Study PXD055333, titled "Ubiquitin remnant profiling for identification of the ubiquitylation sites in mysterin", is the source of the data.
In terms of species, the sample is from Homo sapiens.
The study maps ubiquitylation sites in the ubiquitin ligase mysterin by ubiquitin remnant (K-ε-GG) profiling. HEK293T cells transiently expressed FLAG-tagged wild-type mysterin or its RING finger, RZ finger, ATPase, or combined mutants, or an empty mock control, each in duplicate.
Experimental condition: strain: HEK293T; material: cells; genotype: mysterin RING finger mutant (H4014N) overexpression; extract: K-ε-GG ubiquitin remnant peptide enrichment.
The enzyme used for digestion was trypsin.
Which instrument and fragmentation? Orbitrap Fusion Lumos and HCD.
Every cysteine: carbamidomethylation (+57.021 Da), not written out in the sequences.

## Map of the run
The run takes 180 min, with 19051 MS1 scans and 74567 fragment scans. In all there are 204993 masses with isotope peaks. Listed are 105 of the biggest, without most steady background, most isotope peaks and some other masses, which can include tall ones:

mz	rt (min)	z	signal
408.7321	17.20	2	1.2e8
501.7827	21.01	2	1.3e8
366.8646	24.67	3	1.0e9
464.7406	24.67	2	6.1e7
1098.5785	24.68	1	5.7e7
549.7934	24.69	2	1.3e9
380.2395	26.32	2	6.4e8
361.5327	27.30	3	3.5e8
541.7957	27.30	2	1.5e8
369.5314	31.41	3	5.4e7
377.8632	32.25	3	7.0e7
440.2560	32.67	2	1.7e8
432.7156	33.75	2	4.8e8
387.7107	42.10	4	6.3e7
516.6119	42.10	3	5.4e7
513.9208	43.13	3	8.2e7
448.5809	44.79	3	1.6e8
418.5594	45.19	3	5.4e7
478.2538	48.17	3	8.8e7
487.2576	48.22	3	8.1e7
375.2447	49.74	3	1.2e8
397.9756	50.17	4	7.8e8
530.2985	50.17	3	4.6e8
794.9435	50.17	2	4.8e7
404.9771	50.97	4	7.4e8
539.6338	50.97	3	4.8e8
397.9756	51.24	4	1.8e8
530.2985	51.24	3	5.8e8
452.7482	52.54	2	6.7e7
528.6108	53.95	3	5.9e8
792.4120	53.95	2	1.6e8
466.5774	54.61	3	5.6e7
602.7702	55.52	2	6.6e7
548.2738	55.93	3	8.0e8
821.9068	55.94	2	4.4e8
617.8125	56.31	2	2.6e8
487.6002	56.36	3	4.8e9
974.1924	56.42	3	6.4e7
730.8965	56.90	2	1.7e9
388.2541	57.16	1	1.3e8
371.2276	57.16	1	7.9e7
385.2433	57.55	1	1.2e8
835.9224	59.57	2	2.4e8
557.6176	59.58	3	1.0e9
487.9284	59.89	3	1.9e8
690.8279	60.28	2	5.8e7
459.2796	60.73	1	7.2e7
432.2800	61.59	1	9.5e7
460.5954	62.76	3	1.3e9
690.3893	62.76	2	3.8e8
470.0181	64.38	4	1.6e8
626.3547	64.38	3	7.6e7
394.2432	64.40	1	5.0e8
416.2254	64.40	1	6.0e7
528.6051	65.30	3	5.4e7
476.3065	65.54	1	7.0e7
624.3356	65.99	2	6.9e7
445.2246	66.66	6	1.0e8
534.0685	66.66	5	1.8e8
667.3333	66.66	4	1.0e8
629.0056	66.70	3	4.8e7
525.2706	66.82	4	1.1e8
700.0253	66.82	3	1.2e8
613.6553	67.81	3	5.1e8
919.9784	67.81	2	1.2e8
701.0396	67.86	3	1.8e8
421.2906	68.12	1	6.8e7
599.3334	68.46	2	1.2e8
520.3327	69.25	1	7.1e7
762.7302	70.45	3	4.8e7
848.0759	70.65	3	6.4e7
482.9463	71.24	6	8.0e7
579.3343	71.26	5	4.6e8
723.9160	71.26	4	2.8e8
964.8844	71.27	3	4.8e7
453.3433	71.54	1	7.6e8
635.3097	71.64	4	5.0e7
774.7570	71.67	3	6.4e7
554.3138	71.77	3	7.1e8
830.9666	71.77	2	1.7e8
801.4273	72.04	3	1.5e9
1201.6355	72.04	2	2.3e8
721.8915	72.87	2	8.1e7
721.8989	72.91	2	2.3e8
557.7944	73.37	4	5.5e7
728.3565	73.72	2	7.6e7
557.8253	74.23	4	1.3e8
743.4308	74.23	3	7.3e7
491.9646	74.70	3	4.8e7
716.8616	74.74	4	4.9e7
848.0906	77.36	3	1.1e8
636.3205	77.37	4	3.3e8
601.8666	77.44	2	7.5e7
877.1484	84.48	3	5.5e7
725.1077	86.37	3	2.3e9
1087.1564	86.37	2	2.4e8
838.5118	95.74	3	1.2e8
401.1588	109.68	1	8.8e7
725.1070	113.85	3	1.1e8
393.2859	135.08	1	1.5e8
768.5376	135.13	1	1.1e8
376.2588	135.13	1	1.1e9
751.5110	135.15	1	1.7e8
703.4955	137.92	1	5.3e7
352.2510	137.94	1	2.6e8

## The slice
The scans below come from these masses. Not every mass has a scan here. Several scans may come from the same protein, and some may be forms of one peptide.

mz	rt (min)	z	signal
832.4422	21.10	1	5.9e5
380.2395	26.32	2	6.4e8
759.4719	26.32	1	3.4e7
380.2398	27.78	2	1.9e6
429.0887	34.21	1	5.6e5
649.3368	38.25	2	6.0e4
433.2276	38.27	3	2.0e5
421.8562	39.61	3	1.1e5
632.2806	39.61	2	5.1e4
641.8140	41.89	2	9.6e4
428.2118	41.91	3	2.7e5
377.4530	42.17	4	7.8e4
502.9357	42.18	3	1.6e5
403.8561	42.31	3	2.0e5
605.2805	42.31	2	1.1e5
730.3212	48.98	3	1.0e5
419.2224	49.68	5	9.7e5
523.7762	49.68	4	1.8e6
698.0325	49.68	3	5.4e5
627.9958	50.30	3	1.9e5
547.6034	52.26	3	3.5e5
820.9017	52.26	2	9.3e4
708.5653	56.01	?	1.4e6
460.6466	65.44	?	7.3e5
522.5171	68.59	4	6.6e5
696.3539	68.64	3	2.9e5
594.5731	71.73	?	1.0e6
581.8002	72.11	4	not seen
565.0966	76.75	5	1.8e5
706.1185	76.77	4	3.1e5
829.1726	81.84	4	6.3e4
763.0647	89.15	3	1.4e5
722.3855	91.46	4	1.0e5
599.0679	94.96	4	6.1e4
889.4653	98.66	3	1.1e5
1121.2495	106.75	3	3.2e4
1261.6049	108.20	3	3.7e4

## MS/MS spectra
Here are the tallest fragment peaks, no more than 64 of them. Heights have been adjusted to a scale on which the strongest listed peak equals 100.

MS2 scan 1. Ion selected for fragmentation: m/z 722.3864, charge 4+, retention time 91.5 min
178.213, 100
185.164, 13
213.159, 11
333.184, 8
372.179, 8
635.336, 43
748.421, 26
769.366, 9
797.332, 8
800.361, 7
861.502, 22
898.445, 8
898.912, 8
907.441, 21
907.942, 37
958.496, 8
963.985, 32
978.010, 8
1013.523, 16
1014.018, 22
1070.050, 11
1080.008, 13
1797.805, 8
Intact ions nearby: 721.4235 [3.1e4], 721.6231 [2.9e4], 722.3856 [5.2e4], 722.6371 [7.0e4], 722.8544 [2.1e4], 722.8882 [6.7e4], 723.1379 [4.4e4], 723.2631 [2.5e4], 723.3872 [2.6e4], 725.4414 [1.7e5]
Possible identities:
- LK[GG]AADPTFVMGHAMATGLVLIGTGSSVK, 0.60
Source protein: Tetratricopeptide repeat protein 38 (TTC38, Q5R3I4), if the peptide is right
Peaks accounted for: 185.164 [int LV-CO], 213.159 [int LV], 635.336 [y7], 748.421 [y8], 861.502 [y9], 898.445 [b17-H2O++], 898.912 [b17-NH3++], 907.441 [b17++], 907.942 [b17++ isotope], 958.496 [b8], 963.985 [b18++], 1013.523 [b19++], 1014.018 [b19++ isotope], 1070.050 [b20++]

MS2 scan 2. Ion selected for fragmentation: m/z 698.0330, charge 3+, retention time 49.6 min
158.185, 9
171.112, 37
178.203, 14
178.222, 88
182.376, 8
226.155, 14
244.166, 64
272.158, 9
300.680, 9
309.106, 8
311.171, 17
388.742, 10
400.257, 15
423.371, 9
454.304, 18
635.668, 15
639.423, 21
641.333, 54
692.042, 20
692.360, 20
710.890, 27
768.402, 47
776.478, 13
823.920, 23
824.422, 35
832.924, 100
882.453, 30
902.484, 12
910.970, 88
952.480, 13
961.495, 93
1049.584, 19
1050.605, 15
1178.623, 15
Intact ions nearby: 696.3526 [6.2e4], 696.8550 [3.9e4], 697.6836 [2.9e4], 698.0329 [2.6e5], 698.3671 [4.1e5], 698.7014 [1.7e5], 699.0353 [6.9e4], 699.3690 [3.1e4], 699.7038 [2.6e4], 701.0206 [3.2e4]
Possible identities:
- GITGVEDK[GG]ESWHGKPLPK, 0.99
Source protein: Transketolase (TKT, P29401)
Peaks accounted for: 171.112 [b2], 226.155 [y2-H2O], 244.166 [y2], 272.158 [b3], 311.171 [b4-H2O], 388.742 [y7++], 454.304 [y4], 639.423 [y6], 641.333 [y16+++], 692.360 [precursor-NH3+++], 710.890 [y11++], 768.402 [y12++], 776.478 [y7], 823.920 [y13-H2O++], 824.422 [y13-NH3++], 832.924 [y13++], 882.453 [y14++], 910.970 [y15++], 952.480 [y16-H2O++], 961.495 [y16++], 1049.584 [y9], 1178.623 [y10]

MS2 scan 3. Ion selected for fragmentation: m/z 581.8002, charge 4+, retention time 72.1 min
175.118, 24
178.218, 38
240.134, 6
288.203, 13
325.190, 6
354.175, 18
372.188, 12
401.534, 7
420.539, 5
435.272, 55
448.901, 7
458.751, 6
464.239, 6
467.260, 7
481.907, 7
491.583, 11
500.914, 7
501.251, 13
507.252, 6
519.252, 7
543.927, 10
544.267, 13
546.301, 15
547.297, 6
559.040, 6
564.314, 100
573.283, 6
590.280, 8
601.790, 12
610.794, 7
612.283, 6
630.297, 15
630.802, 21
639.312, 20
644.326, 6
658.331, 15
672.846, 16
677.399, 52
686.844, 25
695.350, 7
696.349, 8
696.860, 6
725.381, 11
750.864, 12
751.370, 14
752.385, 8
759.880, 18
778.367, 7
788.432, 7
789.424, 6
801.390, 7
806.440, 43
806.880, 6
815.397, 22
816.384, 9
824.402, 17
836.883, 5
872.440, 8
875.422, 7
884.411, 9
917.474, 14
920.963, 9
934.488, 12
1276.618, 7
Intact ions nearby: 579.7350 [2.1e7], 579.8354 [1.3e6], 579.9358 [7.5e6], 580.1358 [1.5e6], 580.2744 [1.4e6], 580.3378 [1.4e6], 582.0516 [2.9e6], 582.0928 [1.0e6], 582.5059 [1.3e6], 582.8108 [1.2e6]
Possible identities:
- EK[GG]IDFQHAHGLQELEFIR, 0.99
Source protein: E3 SUMO-protein ligase ZNF451 (ZNF451, Q9Y4E5)
Peaks accounted for: 175.118 [y1], 288.203 [y2], 354.175 [b2-H2O], 372.188 [b2], 435.272 [y3], 458.751 [y7-H2O++], 464.239 [b11+++], 467.260 [b3-H2O], 546.301 [y4-H2O], 547.297 [y4-NH3], 564.314 [y4], 601.790 [b9-H2O++], 610.794 [b9++], 630.297 [b10-H2O++], 630.802 [b10-NH3++], 639.312 [b10++], 677.399 [y5], 686.844 [b11-H2O++], 725.381 [y12++], 750.864 [b12-H2O++], 751.370 [b12-NH3++], 759.880 [b12++], 788.432 [y6-H2O], 789.424 [y13++], 806.440 [y6], 815.397 [b13-H2O++], 824.402 [b13++], 872.440 [b14-NH3++], 875.422 [b6], 917.474 [y7-NH3], 934.488 [y7]

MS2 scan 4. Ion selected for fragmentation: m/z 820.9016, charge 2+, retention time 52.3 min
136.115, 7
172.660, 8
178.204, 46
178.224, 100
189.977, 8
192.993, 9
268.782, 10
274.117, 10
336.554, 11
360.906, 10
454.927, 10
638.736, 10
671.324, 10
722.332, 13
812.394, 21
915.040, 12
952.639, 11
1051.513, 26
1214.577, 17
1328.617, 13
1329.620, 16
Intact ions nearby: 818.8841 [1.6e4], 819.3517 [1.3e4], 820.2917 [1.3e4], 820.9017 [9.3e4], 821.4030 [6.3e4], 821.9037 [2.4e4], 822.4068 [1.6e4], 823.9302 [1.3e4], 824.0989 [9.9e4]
Possible identities:
- QAINYSK[GG]SLDMEK, 0.85
Source protein: E3 SUMO-protein ligase ZNF451 (ZNF451, Q9Y4E5)
Peaks accounted for: 722.332 [y6], 812.394 [precursor-NH3++], 1051.513 [y8], 1214.577 [y9], 1328.617 [y10], 1329.620 [y10 isotope]

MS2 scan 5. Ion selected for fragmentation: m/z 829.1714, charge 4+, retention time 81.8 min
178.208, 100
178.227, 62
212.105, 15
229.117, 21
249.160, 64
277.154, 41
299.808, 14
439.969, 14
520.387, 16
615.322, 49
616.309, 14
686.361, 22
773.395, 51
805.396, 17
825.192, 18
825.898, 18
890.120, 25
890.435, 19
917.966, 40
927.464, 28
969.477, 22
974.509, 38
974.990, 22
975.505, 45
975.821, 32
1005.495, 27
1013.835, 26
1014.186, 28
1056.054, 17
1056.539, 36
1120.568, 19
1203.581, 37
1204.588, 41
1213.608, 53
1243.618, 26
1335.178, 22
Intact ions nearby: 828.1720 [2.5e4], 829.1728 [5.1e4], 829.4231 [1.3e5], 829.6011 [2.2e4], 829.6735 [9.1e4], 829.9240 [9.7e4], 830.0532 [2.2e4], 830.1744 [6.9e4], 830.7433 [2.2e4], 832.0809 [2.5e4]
Possible identities:
- YLLEQK[GG]GQEYINNIHLTHSLEECLVR, 0.90
Source protein: E3 ubiquitin-protein ligase XIAP (XIAP, P98170)
Peaks accounted for: 249.160 [a2], 277.154 [b2], 805.396 [y6], 917.966 [y15++], 974.509 [y16++], 1005.495 [y8], 1014.186 [b24+++], 1056.054 [y17++], 1056.539 [b8-H2O], 1120.568 [y18++], 1203.581 [b9], 1204.588 [y20-NH3++], 1243.618 [y10]

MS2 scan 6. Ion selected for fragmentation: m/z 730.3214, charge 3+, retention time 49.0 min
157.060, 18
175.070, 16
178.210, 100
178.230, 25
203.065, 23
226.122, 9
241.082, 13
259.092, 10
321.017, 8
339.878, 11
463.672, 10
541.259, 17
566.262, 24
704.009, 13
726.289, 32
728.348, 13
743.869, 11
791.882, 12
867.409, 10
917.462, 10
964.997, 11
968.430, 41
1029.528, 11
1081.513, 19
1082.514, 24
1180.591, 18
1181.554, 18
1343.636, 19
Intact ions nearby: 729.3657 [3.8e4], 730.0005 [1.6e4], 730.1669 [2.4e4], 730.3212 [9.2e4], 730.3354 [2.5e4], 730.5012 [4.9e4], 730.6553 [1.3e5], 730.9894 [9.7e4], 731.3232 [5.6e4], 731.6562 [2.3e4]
Possible identities:
- SDEEEQQYVIK[GG]CGTCTK, 0.90
Source protein: E3 SUMO-protein ligase ZNF451 (ZNF451, Q9Y4E5)
Peaks accounted for: 175.070 [a2], 203.065 [b2], 241.082 [int EE-H2O], 259.092 [int EE], 541.259 [y8++], 566.262 [y5], 726.289 [y6], 791.882 [y12-NH3++], 968.430 [y7], 1081.513 [y8], 1082.514 [y8 isotope], 1180.591 [y9], 1343.636 [y10]

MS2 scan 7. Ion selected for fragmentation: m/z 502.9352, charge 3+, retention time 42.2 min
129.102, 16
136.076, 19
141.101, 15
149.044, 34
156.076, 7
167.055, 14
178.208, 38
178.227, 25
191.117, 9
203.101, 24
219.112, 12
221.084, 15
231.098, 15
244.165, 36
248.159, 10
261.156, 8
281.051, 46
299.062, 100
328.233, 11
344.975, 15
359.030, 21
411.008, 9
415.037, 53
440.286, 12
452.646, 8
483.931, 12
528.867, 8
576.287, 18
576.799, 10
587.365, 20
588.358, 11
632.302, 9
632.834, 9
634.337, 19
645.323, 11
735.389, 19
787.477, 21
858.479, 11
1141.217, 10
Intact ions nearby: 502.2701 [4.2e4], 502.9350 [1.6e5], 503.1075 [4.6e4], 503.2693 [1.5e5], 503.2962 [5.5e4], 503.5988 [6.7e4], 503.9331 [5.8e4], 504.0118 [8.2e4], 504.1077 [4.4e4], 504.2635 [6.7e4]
Possible identities:
- K[GG]ISSDLDGHPVPK, 0.90
Source protein: Transketolase (TKT, P29401)
Peaks accounted for: 129.102 [y1-H2O], 244.165 [y2], 328.233 [a2], 440.286 [y4], 576.287 [y11++], 632.834 [y12++], 645.323 [b5]

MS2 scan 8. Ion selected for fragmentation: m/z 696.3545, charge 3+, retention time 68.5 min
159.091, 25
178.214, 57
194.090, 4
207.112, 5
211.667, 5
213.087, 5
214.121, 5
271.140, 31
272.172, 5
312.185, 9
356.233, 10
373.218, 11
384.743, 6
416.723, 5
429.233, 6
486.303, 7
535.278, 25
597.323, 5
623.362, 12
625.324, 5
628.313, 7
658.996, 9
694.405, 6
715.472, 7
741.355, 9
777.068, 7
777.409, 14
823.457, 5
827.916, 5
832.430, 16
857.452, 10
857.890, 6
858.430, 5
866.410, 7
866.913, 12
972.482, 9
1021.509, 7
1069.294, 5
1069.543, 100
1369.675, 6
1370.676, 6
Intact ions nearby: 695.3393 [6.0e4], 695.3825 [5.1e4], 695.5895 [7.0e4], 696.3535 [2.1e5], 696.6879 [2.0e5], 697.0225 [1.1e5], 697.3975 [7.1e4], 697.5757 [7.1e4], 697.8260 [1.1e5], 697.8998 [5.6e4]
Possible identities:
- LK[GG]SFQNWPDYAHLTPR, 0.99
Source protein: E3 ubiquitin-protein ligase XIAP (XIAP, P98170)
Peaks accounted for: 159.091 [imm W], 213.087 [int PD], 272.172 [y2], 312.185 [y5++], 356.233 [b2], 373.218 [y3], 416.723 [b6++], 429.233 [y7++], 486.303 [y4], 535.278 [y9++], 623.362 [y5], 628.313 [y10++], 694.405 [y6], 832.430 [b6], 857.452 [y7], 857.890 [y14-NH3++], 866.410 [y14++], 866.913 [y14++ isotope], 972.482 [y8], 1069.543 [y9], 1369.675 [y11], 1370.676 [y11 isotope]

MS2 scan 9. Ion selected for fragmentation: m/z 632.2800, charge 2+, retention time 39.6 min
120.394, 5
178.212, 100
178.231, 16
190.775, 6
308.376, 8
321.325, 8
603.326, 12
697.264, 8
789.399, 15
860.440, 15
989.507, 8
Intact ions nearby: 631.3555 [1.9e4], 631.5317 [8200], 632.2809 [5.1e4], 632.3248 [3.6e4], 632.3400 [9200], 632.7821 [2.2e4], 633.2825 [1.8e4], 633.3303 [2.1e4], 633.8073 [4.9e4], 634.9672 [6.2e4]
Possible identities:
- DCQAWK[GG]DAR, 0.90
Source protein: Tetratricopeptide repeat protein 38 (TTC38, Q5R3I4)
Peaks accounted for: 603.326 [y4], 789.399 [y5], 860.440 [y6]

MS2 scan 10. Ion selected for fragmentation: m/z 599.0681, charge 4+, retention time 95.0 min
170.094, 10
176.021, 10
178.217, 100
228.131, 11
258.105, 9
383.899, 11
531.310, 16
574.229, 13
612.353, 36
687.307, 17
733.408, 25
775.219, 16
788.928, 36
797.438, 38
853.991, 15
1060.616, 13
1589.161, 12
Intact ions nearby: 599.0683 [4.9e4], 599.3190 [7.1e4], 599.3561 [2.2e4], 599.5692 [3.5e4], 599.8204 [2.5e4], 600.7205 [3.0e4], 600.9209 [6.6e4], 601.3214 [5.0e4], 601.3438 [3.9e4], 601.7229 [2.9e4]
Possible identities:
- NMAEQIIQEIYSQIQSK[GG]KK, 0.45
- NMAEQIIQEIYSQIQSKK[GG]K, 0.40
The doubt is over which residue is modified.
Source protein: Transketolase (TKT, P29401)
Peaks accounted for, taking the likeliest candidate: 574.229 [b5], 612.353 [y9++], 687.307 [b6], 733.408 [y11++], 788.928 [y12-NH3++], 797.438 [y12++], 853.991 [y13++], 1060.616 [y8]

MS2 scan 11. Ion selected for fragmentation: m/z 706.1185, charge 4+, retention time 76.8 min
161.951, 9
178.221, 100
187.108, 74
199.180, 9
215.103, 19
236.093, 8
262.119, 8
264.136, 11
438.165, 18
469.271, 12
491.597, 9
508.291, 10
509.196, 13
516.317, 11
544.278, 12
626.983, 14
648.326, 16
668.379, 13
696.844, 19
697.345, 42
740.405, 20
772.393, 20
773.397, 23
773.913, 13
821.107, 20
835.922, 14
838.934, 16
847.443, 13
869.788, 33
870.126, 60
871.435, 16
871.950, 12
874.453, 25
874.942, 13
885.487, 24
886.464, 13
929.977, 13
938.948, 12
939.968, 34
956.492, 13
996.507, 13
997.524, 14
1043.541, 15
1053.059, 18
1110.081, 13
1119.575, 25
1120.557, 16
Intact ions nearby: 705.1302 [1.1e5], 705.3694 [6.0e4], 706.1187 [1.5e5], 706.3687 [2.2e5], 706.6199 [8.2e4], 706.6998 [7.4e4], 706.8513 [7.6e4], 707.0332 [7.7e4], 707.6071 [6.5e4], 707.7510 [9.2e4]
Possible identities:
- DVFNQLLIHAALNCTSSVHK[GG]NVAR, 0.90
Source protein: Tetratricopeptide repeat protein 38 (TTC38, Q5R3I4)
Peaks accounted for: 187.108 [a2], 215.103 [b2], 469.271 [y7++], 626.983 [y16+++], 668.379 [b12++], 835.922 [y14++], 869.788 [y22+++], 870.126 [y22+++ isotope], 871.435 [y15++], 939.968 [y16++], 996.507 [y17++], 1053.059 [y18++]

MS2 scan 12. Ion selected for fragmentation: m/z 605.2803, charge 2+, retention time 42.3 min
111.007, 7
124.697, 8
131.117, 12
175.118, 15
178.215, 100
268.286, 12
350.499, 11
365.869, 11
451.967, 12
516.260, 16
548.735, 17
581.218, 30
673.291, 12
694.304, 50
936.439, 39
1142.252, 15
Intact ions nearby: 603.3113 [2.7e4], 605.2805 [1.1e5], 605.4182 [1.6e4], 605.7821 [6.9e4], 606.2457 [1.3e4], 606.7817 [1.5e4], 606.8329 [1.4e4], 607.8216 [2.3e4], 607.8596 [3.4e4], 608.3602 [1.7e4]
Possible identities:
- LCK[GG]ICMDR, 0.99
Source protein: E3 ubiquitin-protein ligase XIAP (XIAP, P98170) (or a close relative)
Peaks accounted for: 175.118 [y1], 516.260 [b3], 548.735 [y7++], 581.218 [y4], 694.304 [y5], 936.439 [y6]

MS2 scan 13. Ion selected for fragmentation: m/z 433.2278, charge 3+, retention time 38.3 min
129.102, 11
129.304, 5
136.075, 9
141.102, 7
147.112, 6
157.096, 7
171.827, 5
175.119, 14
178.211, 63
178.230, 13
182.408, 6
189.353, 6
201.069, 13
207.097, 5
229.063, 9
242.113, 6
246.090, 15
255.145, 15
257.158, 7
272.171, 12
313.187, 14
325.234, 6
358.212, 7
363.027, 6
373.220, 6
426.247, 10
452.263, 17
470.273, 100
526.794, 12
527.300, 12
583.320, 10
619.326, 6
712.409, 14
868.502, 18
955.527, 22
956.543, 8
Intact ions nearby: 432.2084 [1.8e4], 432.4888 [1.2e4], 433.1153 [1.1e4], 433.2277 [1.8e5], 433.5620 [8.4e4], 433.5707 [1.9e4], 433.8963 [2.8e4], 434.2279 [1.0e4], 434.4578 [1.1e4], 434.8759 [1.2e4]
Possible identities:
- MNPSGVK[GG]PTPR, 0.99
Source protein: Kelch domain-containing protein 4 (KLHDC4, Q8TBB5)
Peaks accounted for: 129.102 [int GV-CO], 157.096 [int GV], 175.119 [y1], 229.063 [b2-NH3], 242.113 [int PSG], 246.090 [b2], 255.145 [y2-NH3], 272.171 [y2], 373.220 [y3], 452.263 [y4-H2O], 470.273 [y4], 526.794 [y9++], 527.300 [y9++ isotope], 583.320 [int PSGVK[GG]], 712.409 [y5], 868.502 [y7], 955.527 [y8]

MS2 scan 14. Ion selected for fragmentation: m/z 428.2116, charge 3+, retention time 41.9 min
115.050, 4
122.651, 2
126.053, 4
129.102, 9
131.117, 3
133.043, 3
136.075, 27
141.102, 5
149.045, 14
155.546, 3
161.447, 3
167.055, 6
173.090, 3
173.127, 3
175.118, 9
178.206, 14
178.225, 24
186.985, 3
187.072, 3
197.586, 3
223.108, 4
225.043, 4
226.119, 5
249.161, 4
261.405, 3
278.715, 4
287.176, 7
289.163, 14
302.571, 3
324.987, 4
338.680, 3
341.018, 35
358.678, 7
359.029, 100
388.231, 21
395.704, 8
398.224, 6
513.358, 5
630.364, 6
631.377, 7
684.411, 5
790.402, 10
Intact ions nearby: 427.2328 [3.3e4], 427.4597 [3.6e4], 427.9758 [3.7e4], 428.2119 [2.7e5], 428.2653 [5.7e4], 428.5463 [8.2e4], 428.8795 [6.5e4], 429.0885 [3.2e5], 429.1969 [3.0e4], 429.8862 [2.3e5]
Possible identities:
- ESYICK[GG]VNR, 0.99
Source protein: E3 SUMO-protein ligase ZNF451 (ZNF451, Q9Y4E5)
Peaks accounted for: 133.043 [imm C(cam)], 136.075 [imm Y], 175.118 [y1], 289.163 [y2], 388.231 [y3], 395.704 [y5++], 630.364 [y4], 790.402 [y5]

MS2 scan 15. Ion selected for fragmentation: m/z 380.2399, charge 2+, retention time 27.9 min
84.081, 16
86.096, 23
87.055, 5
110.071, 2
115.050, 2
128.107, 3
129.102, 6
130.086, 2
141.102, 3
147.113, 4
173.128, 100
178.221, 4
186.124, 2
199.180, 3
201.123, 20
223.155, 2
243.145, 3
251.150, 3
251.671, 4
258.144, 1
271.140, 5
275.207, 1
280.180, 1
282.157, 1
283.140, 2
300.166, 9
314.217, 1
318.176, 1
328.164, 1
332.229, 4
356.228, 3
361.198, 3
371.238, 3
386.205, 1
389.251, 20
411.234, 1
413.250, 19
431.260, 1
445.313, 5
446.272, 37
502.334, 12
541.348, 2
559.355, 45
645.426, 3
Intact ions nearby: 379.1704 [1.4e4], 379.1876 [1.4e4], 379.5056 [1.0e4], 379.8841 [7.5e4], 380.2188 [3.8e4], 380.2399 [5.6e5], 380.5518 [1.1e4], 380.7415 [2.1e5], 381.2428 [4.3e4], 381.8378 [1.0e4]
Possible identities:
- SILGNKK, 0.80
Source protein: Zinc finger protein 132 (ZNF132, P52740), if the peptide is right
Peaks accounted for: 84.081 [imm K-NH3], 86.096 [imm L/I], 87.055 [imm N], 129.102 [y1-H2O], 130.086 [y1-NH3], 147.113 [y1], 173.128 [a2], 201.123 [b2], 243.145 [int NK], 275.207 [y2], 280.180 [y5++], 300.166 [int GNK], 371.238 [precursor-H2O++], 389.251 [y3], 413.250 [int LGNK], 446.272 [y4], 559.355 [y5]

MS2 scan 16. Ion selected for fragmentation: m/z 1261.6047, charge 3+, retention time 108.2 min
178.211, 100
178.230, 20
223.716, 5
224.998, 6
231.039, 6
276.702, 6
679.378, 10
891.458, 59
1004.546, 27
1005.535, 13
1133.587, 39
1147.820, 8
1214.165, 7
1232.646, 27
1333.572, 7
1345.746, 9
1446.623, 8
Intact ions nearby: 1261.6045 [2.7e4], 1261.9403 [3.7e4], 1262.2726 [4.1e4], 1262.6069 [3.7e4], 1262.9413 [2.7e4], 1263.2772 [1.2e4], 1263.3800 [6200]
Possible identities:
- SLDMEK[GG]GVENDLSYQNIEEEIVELPDLDYLR, 0.60
Source protein: E3 SUMO-protein ligase ZNF451 (ZNF451, Q9Y4E5), if the peptide is right
Peaks accounted for: 679.378 [y5], 891.458 [y7], 1004.546 [y8], 1133.587 [y9], 1232.646 [y10], 1345.746 [y11]

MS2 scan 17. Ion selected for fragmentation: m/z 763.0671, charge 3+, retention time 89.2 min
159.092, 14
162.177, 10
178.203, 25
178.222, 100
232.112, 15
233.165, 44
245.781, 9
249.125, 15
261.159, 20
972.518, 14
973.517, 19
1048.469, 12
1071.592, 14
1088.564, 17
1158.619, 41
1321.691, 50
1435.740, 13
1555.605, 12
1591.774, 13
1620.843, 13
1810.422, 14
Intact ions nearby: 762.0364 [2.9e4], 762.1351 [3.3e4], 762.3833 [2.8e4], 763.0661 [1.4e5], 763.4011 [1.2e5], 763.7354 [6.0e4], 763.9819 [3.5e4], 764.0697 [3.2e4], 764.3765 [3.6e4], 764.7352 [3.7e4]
Possible identities:
- IFTFGTWIYSVNK[GG]EQLAR, 0.90
Source protein: E3 ubiquitin-protein ligase XIAP (XIAP, P98170)
Peaks accounted for: 159.092 [imm W], 233.165 [a2], 249.125 [int FT], 261.159 [b2], 972.518 [y7], 1071.592 [y8], 1158.619 [y9], 1321.691 [y10], 1620.843 [y12]

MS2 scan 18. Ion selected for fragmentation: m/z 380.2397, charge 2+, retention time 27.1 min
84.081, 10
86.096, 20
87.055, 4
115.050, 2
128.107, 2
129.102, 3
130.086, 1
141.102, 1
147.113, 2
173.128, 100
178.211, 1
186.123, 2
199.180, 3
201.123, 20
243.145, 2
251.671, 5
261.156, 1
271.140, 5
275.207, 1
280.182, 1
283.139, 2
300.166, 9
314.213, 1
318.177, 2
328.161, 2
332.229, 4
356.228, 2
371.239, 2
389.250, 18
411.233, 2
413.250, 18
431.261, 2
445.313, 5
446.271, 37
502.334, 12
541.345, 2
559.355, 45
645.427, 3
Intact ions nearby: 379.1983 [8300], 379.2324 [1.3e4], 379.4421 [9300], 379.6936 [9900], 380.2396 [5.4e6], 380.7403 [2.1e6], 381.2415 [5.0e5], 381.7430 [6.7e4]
Possible identities:
- SILGNKK, 0.85
Source protein: Zinc finger protein 132 (ZNF132, P52740)
Peaks accounted for: 84.081 [imm K-NH3], 86.096 [imm L/I], 87.055 [imm N], 129.102 [y1-H2O], 130.086 [y1-NH3], 147.113 [y1], 173.128 [a2], 201.123 [b2], 243.145 [int NK], 275.207 [y2], 280.182 [y5++], 300.166 [int GNK], 371.239 [y3-H2O], 389.250 [y3], 413.250 [int LGNK], 446.271 [y4], 559.355 [y5]

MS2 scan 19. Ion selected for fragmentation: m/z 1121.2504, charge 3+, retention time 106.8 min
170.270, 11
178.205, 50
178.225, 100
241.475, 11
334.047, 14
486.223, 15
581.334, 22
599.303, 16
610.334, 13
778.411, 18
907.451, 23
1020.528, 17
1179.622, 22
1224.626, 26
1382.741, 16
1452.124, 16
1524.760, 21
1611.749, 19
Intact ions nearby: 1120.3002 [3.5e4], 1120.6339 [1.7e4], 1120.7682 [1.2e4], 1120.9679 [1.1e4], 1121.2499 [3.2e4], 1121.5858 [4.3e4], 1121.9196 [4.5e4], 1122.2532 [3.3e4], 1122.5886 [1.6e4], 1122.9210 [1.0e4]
Possible identities:
- LDEQLPK[GG]QIPFTILSGDQGFLELENQFK, 0.90
Source protein: E3 SUMO-protein ligase ZNF451 (ZNF451, Q9Y4E5)
Peaks accounted for: 486.223 [b4], 599.303 [b5], 778.411 [y6], 907.451 [y7], 1020.528 [y8], 1179.622 [b9], 1224.626 [y10], 1524.760 [y13], 1611.749 [y14]

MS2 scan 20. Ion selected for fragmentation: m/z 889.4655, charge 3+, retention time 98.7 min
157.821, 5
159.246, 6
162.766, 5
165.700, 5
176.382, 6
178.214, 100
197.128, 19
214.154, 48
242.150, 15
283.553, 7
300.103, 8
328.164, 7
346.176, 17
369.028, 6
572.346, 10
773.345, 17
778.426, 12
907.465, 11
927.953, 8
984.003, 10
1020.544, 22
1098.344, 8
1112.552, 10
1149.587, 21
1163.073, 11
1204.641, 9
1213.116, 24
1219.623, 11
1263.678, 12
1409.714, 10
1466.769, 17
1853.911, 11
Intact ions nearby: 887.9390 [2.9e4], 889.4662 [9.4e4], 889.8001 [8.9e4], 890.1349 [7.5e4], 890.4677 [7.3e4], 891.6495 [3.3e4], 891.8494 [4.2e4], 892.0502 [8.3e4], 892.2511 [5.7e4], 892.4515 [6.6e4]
Possible identities:
- QIPFTILSGDQGFLELENQFK[GG]K, 0.80
- QIPFTILSGDQGFLELENQFKK[GG], 0.05
The doubt is over which residue is modified.
Source protein: E3 SUMO-protein ligase ZNF451 (ZNF451, Q9Y4E5)
Peaks accounted for, taking the likeliest candidate: 214.154 [a2], 242.150 [b2], 328.164 [int PFT-H2O], 346.176 [int PFT], 572.346 [int PFTIL], 778.426 [y5], 907.465 [y6], 984.003 [y16++], 1020.544 [y7], 1149.587 [y8], 1213.116 [y20++], 1409.714 [y10], 1466.769 [y11], 1853.911 [y15]

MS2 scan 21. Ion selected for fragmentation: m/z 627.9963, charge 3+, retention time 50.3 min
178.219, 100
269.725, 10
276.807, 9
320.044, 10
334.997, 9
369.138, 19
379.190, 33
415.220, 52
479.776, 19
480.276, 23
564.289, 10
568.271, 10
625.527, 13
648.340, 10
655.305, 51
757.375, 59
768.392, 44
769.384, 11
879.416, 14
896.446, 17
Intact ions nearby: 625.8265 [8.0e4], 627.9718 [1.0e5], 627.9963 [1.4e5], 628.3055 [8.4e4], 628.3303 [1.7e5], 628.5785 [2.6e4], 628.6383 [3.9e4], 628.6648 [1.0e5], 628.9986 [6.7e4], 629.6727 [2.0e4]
Possible identities:
- K[GG]IMEEKIQISGSNYK, 0.60
- KIMEEK[GG]IQISGSNYK, 0.30
The doubt is over which residue is modified.
Source protein: E3 ubiquitin-protein ligase XIAP (XIAP, P98170)
Peaks accounted for, taking the likeliest candidate: 568.271 [y5], 655.305 [y6], 768.392 [y7], 879.416 [y8-NH3], 896.446 [y8]

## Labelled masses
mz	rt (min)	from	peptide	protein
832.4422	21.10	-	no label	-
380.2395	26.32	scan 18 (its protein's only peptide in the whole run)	SILGNKK	ZNF132 (rests on one peptide)
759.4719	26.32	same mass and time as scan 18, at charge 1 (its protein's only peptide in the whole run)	SILGNKK	ZNF132 (rests on one peptide)
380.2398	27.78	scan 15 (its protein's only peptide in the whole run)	SILGNKK (uncertain)	ZNF132, if the peptide is right (rests on one peptide)
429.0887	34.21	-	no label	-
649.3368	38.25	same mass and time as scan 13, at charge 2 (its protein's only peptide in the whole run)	MNPSGVK[GG]PTPR	KLHDC4 (rests on one peptide)
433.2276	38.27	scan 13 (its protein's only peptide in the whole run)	MNPSGVK[GG]PTPR	KLHDC4 (rests on one peptide)
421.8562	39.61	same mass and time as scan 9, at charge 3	DCQAWK[GG]DAR	TTC38
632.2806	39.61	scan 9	DCQAWK[GG]DAR	TTC38
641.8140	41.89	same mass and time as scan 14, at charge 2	ESYICK[GG]VNR	ZNF451
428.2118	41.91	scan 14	ESYICK[GG]VNR	ZNF451
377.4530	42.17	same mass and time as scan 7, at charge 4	K[GG]ISSDLDGHPVPK	TKT
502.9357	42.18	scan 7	K[GG]ISSDLDGHPVPK	TKT
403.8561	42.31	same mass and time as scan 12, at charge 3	LCK[GG]ICMDR	XIAP (or a close relative)
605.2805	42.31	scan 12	LCK[GG]ICMDR	XIAP (or a close relative)
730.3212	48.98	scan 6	SDEEEQQYVIK[GG]CGTCTK	ZNF451
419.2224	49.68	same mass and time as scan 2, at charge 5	GITGVEDK[GG]ESWHGKPLPK	TKT
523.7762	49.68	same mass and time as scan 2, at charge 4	GITGVEDK[GG]ESWHGKPLPK	TKT
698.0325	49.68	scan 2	GITGVEDK[GG]ESWHGKPLPK	TKT
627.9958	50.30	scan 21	K[GG]IMEEKIQISGSNYK (site uncertain)	XIAP
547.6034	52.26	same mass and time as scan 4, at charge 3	QAINYSK[GG]SLDMEK	ZNF451
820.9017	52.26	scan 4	QAINYSK[GG]SLDMEK	ZNF451
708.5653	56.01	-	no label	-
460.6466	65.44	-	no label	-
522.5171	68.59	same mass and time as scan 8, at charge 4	LK[GG]SFQNWPDYAHLTPR	XIAP
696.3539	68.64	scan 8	LK[GG]SFQNWPDYAHLTPR	XIAP
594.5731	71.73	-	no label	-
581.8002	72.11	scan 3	EK[GG]IDFQHAHGLQELEFIR	ZNF451
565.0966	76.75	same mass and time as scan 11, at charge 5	DVFNQLLIHAALNCTSSVHK[GG]NVAR	TTC38
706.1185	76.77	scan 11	DVFNQLLIHAALNCTSSVHK[GG]NVAR	TTC38
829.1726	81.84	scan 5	YLLEQK[GG]GQEYINNIHLTHSLEECLVR	XIAP
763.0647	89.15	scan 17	IFTFGTWIYSVNK[GG]EQLAR	XIAP
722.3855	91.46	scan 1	LK[GG]AADPTFVMGHAMATGLVLIGTGSSVK (uncertain)	TTC38, if the peptide is right
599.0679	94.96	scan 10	NMAEQIIQEIYSQIQSK[GG]KK (site uncertain)	TKT
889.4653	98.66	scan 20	QIPFTILSGDQGFLELENQFK[GG]K (site uncertain)	ZNF451
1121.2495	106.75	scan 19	LDEQLPK[GG]QIPFTILSGDQGFLELENQFK	ZNF451
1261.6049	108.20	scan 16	SLDMEK[GG]GVENDLSYQNIEEEIVELPDLDYLR (uncertain)	ZNF451, if the peptide is right

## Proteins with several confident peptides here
- Scans 2, 7 and 10: 3 peptides of Transketolase (TKT, P29401). These scans cover residues 102-114 and 247-283 of its 623 residues.
- Scans 3, 4, 6, 14, 19 and 20: 6 peptides of E3 SUMO-protein ligase ZNF451 (ZNF451, Q9Y4E5). These scans cover residues 105-122, 726-734, 780-796, 846-858 and 965-993 of its 1061 residues. Scan 16 may belong here too.
- Scans 5, 8, 12, 17 and 21: 5 peptides of E3 ubiquitin-protein ligase XIAP (XIAP, P98170). These scans cover residues 167-182, 269-286, 329-354, 391-405 and 449-456 of its 497 residues. 1 of the peptides could also come from a close relative.
- Scans 9 and 11: 2 peptides of Tetratricopeptide repeat protein 38 (TTC38, Q5R3I4). These scans cover residues 9-17 and 416-439 of its 469 residues. Scan 1 may belong here too.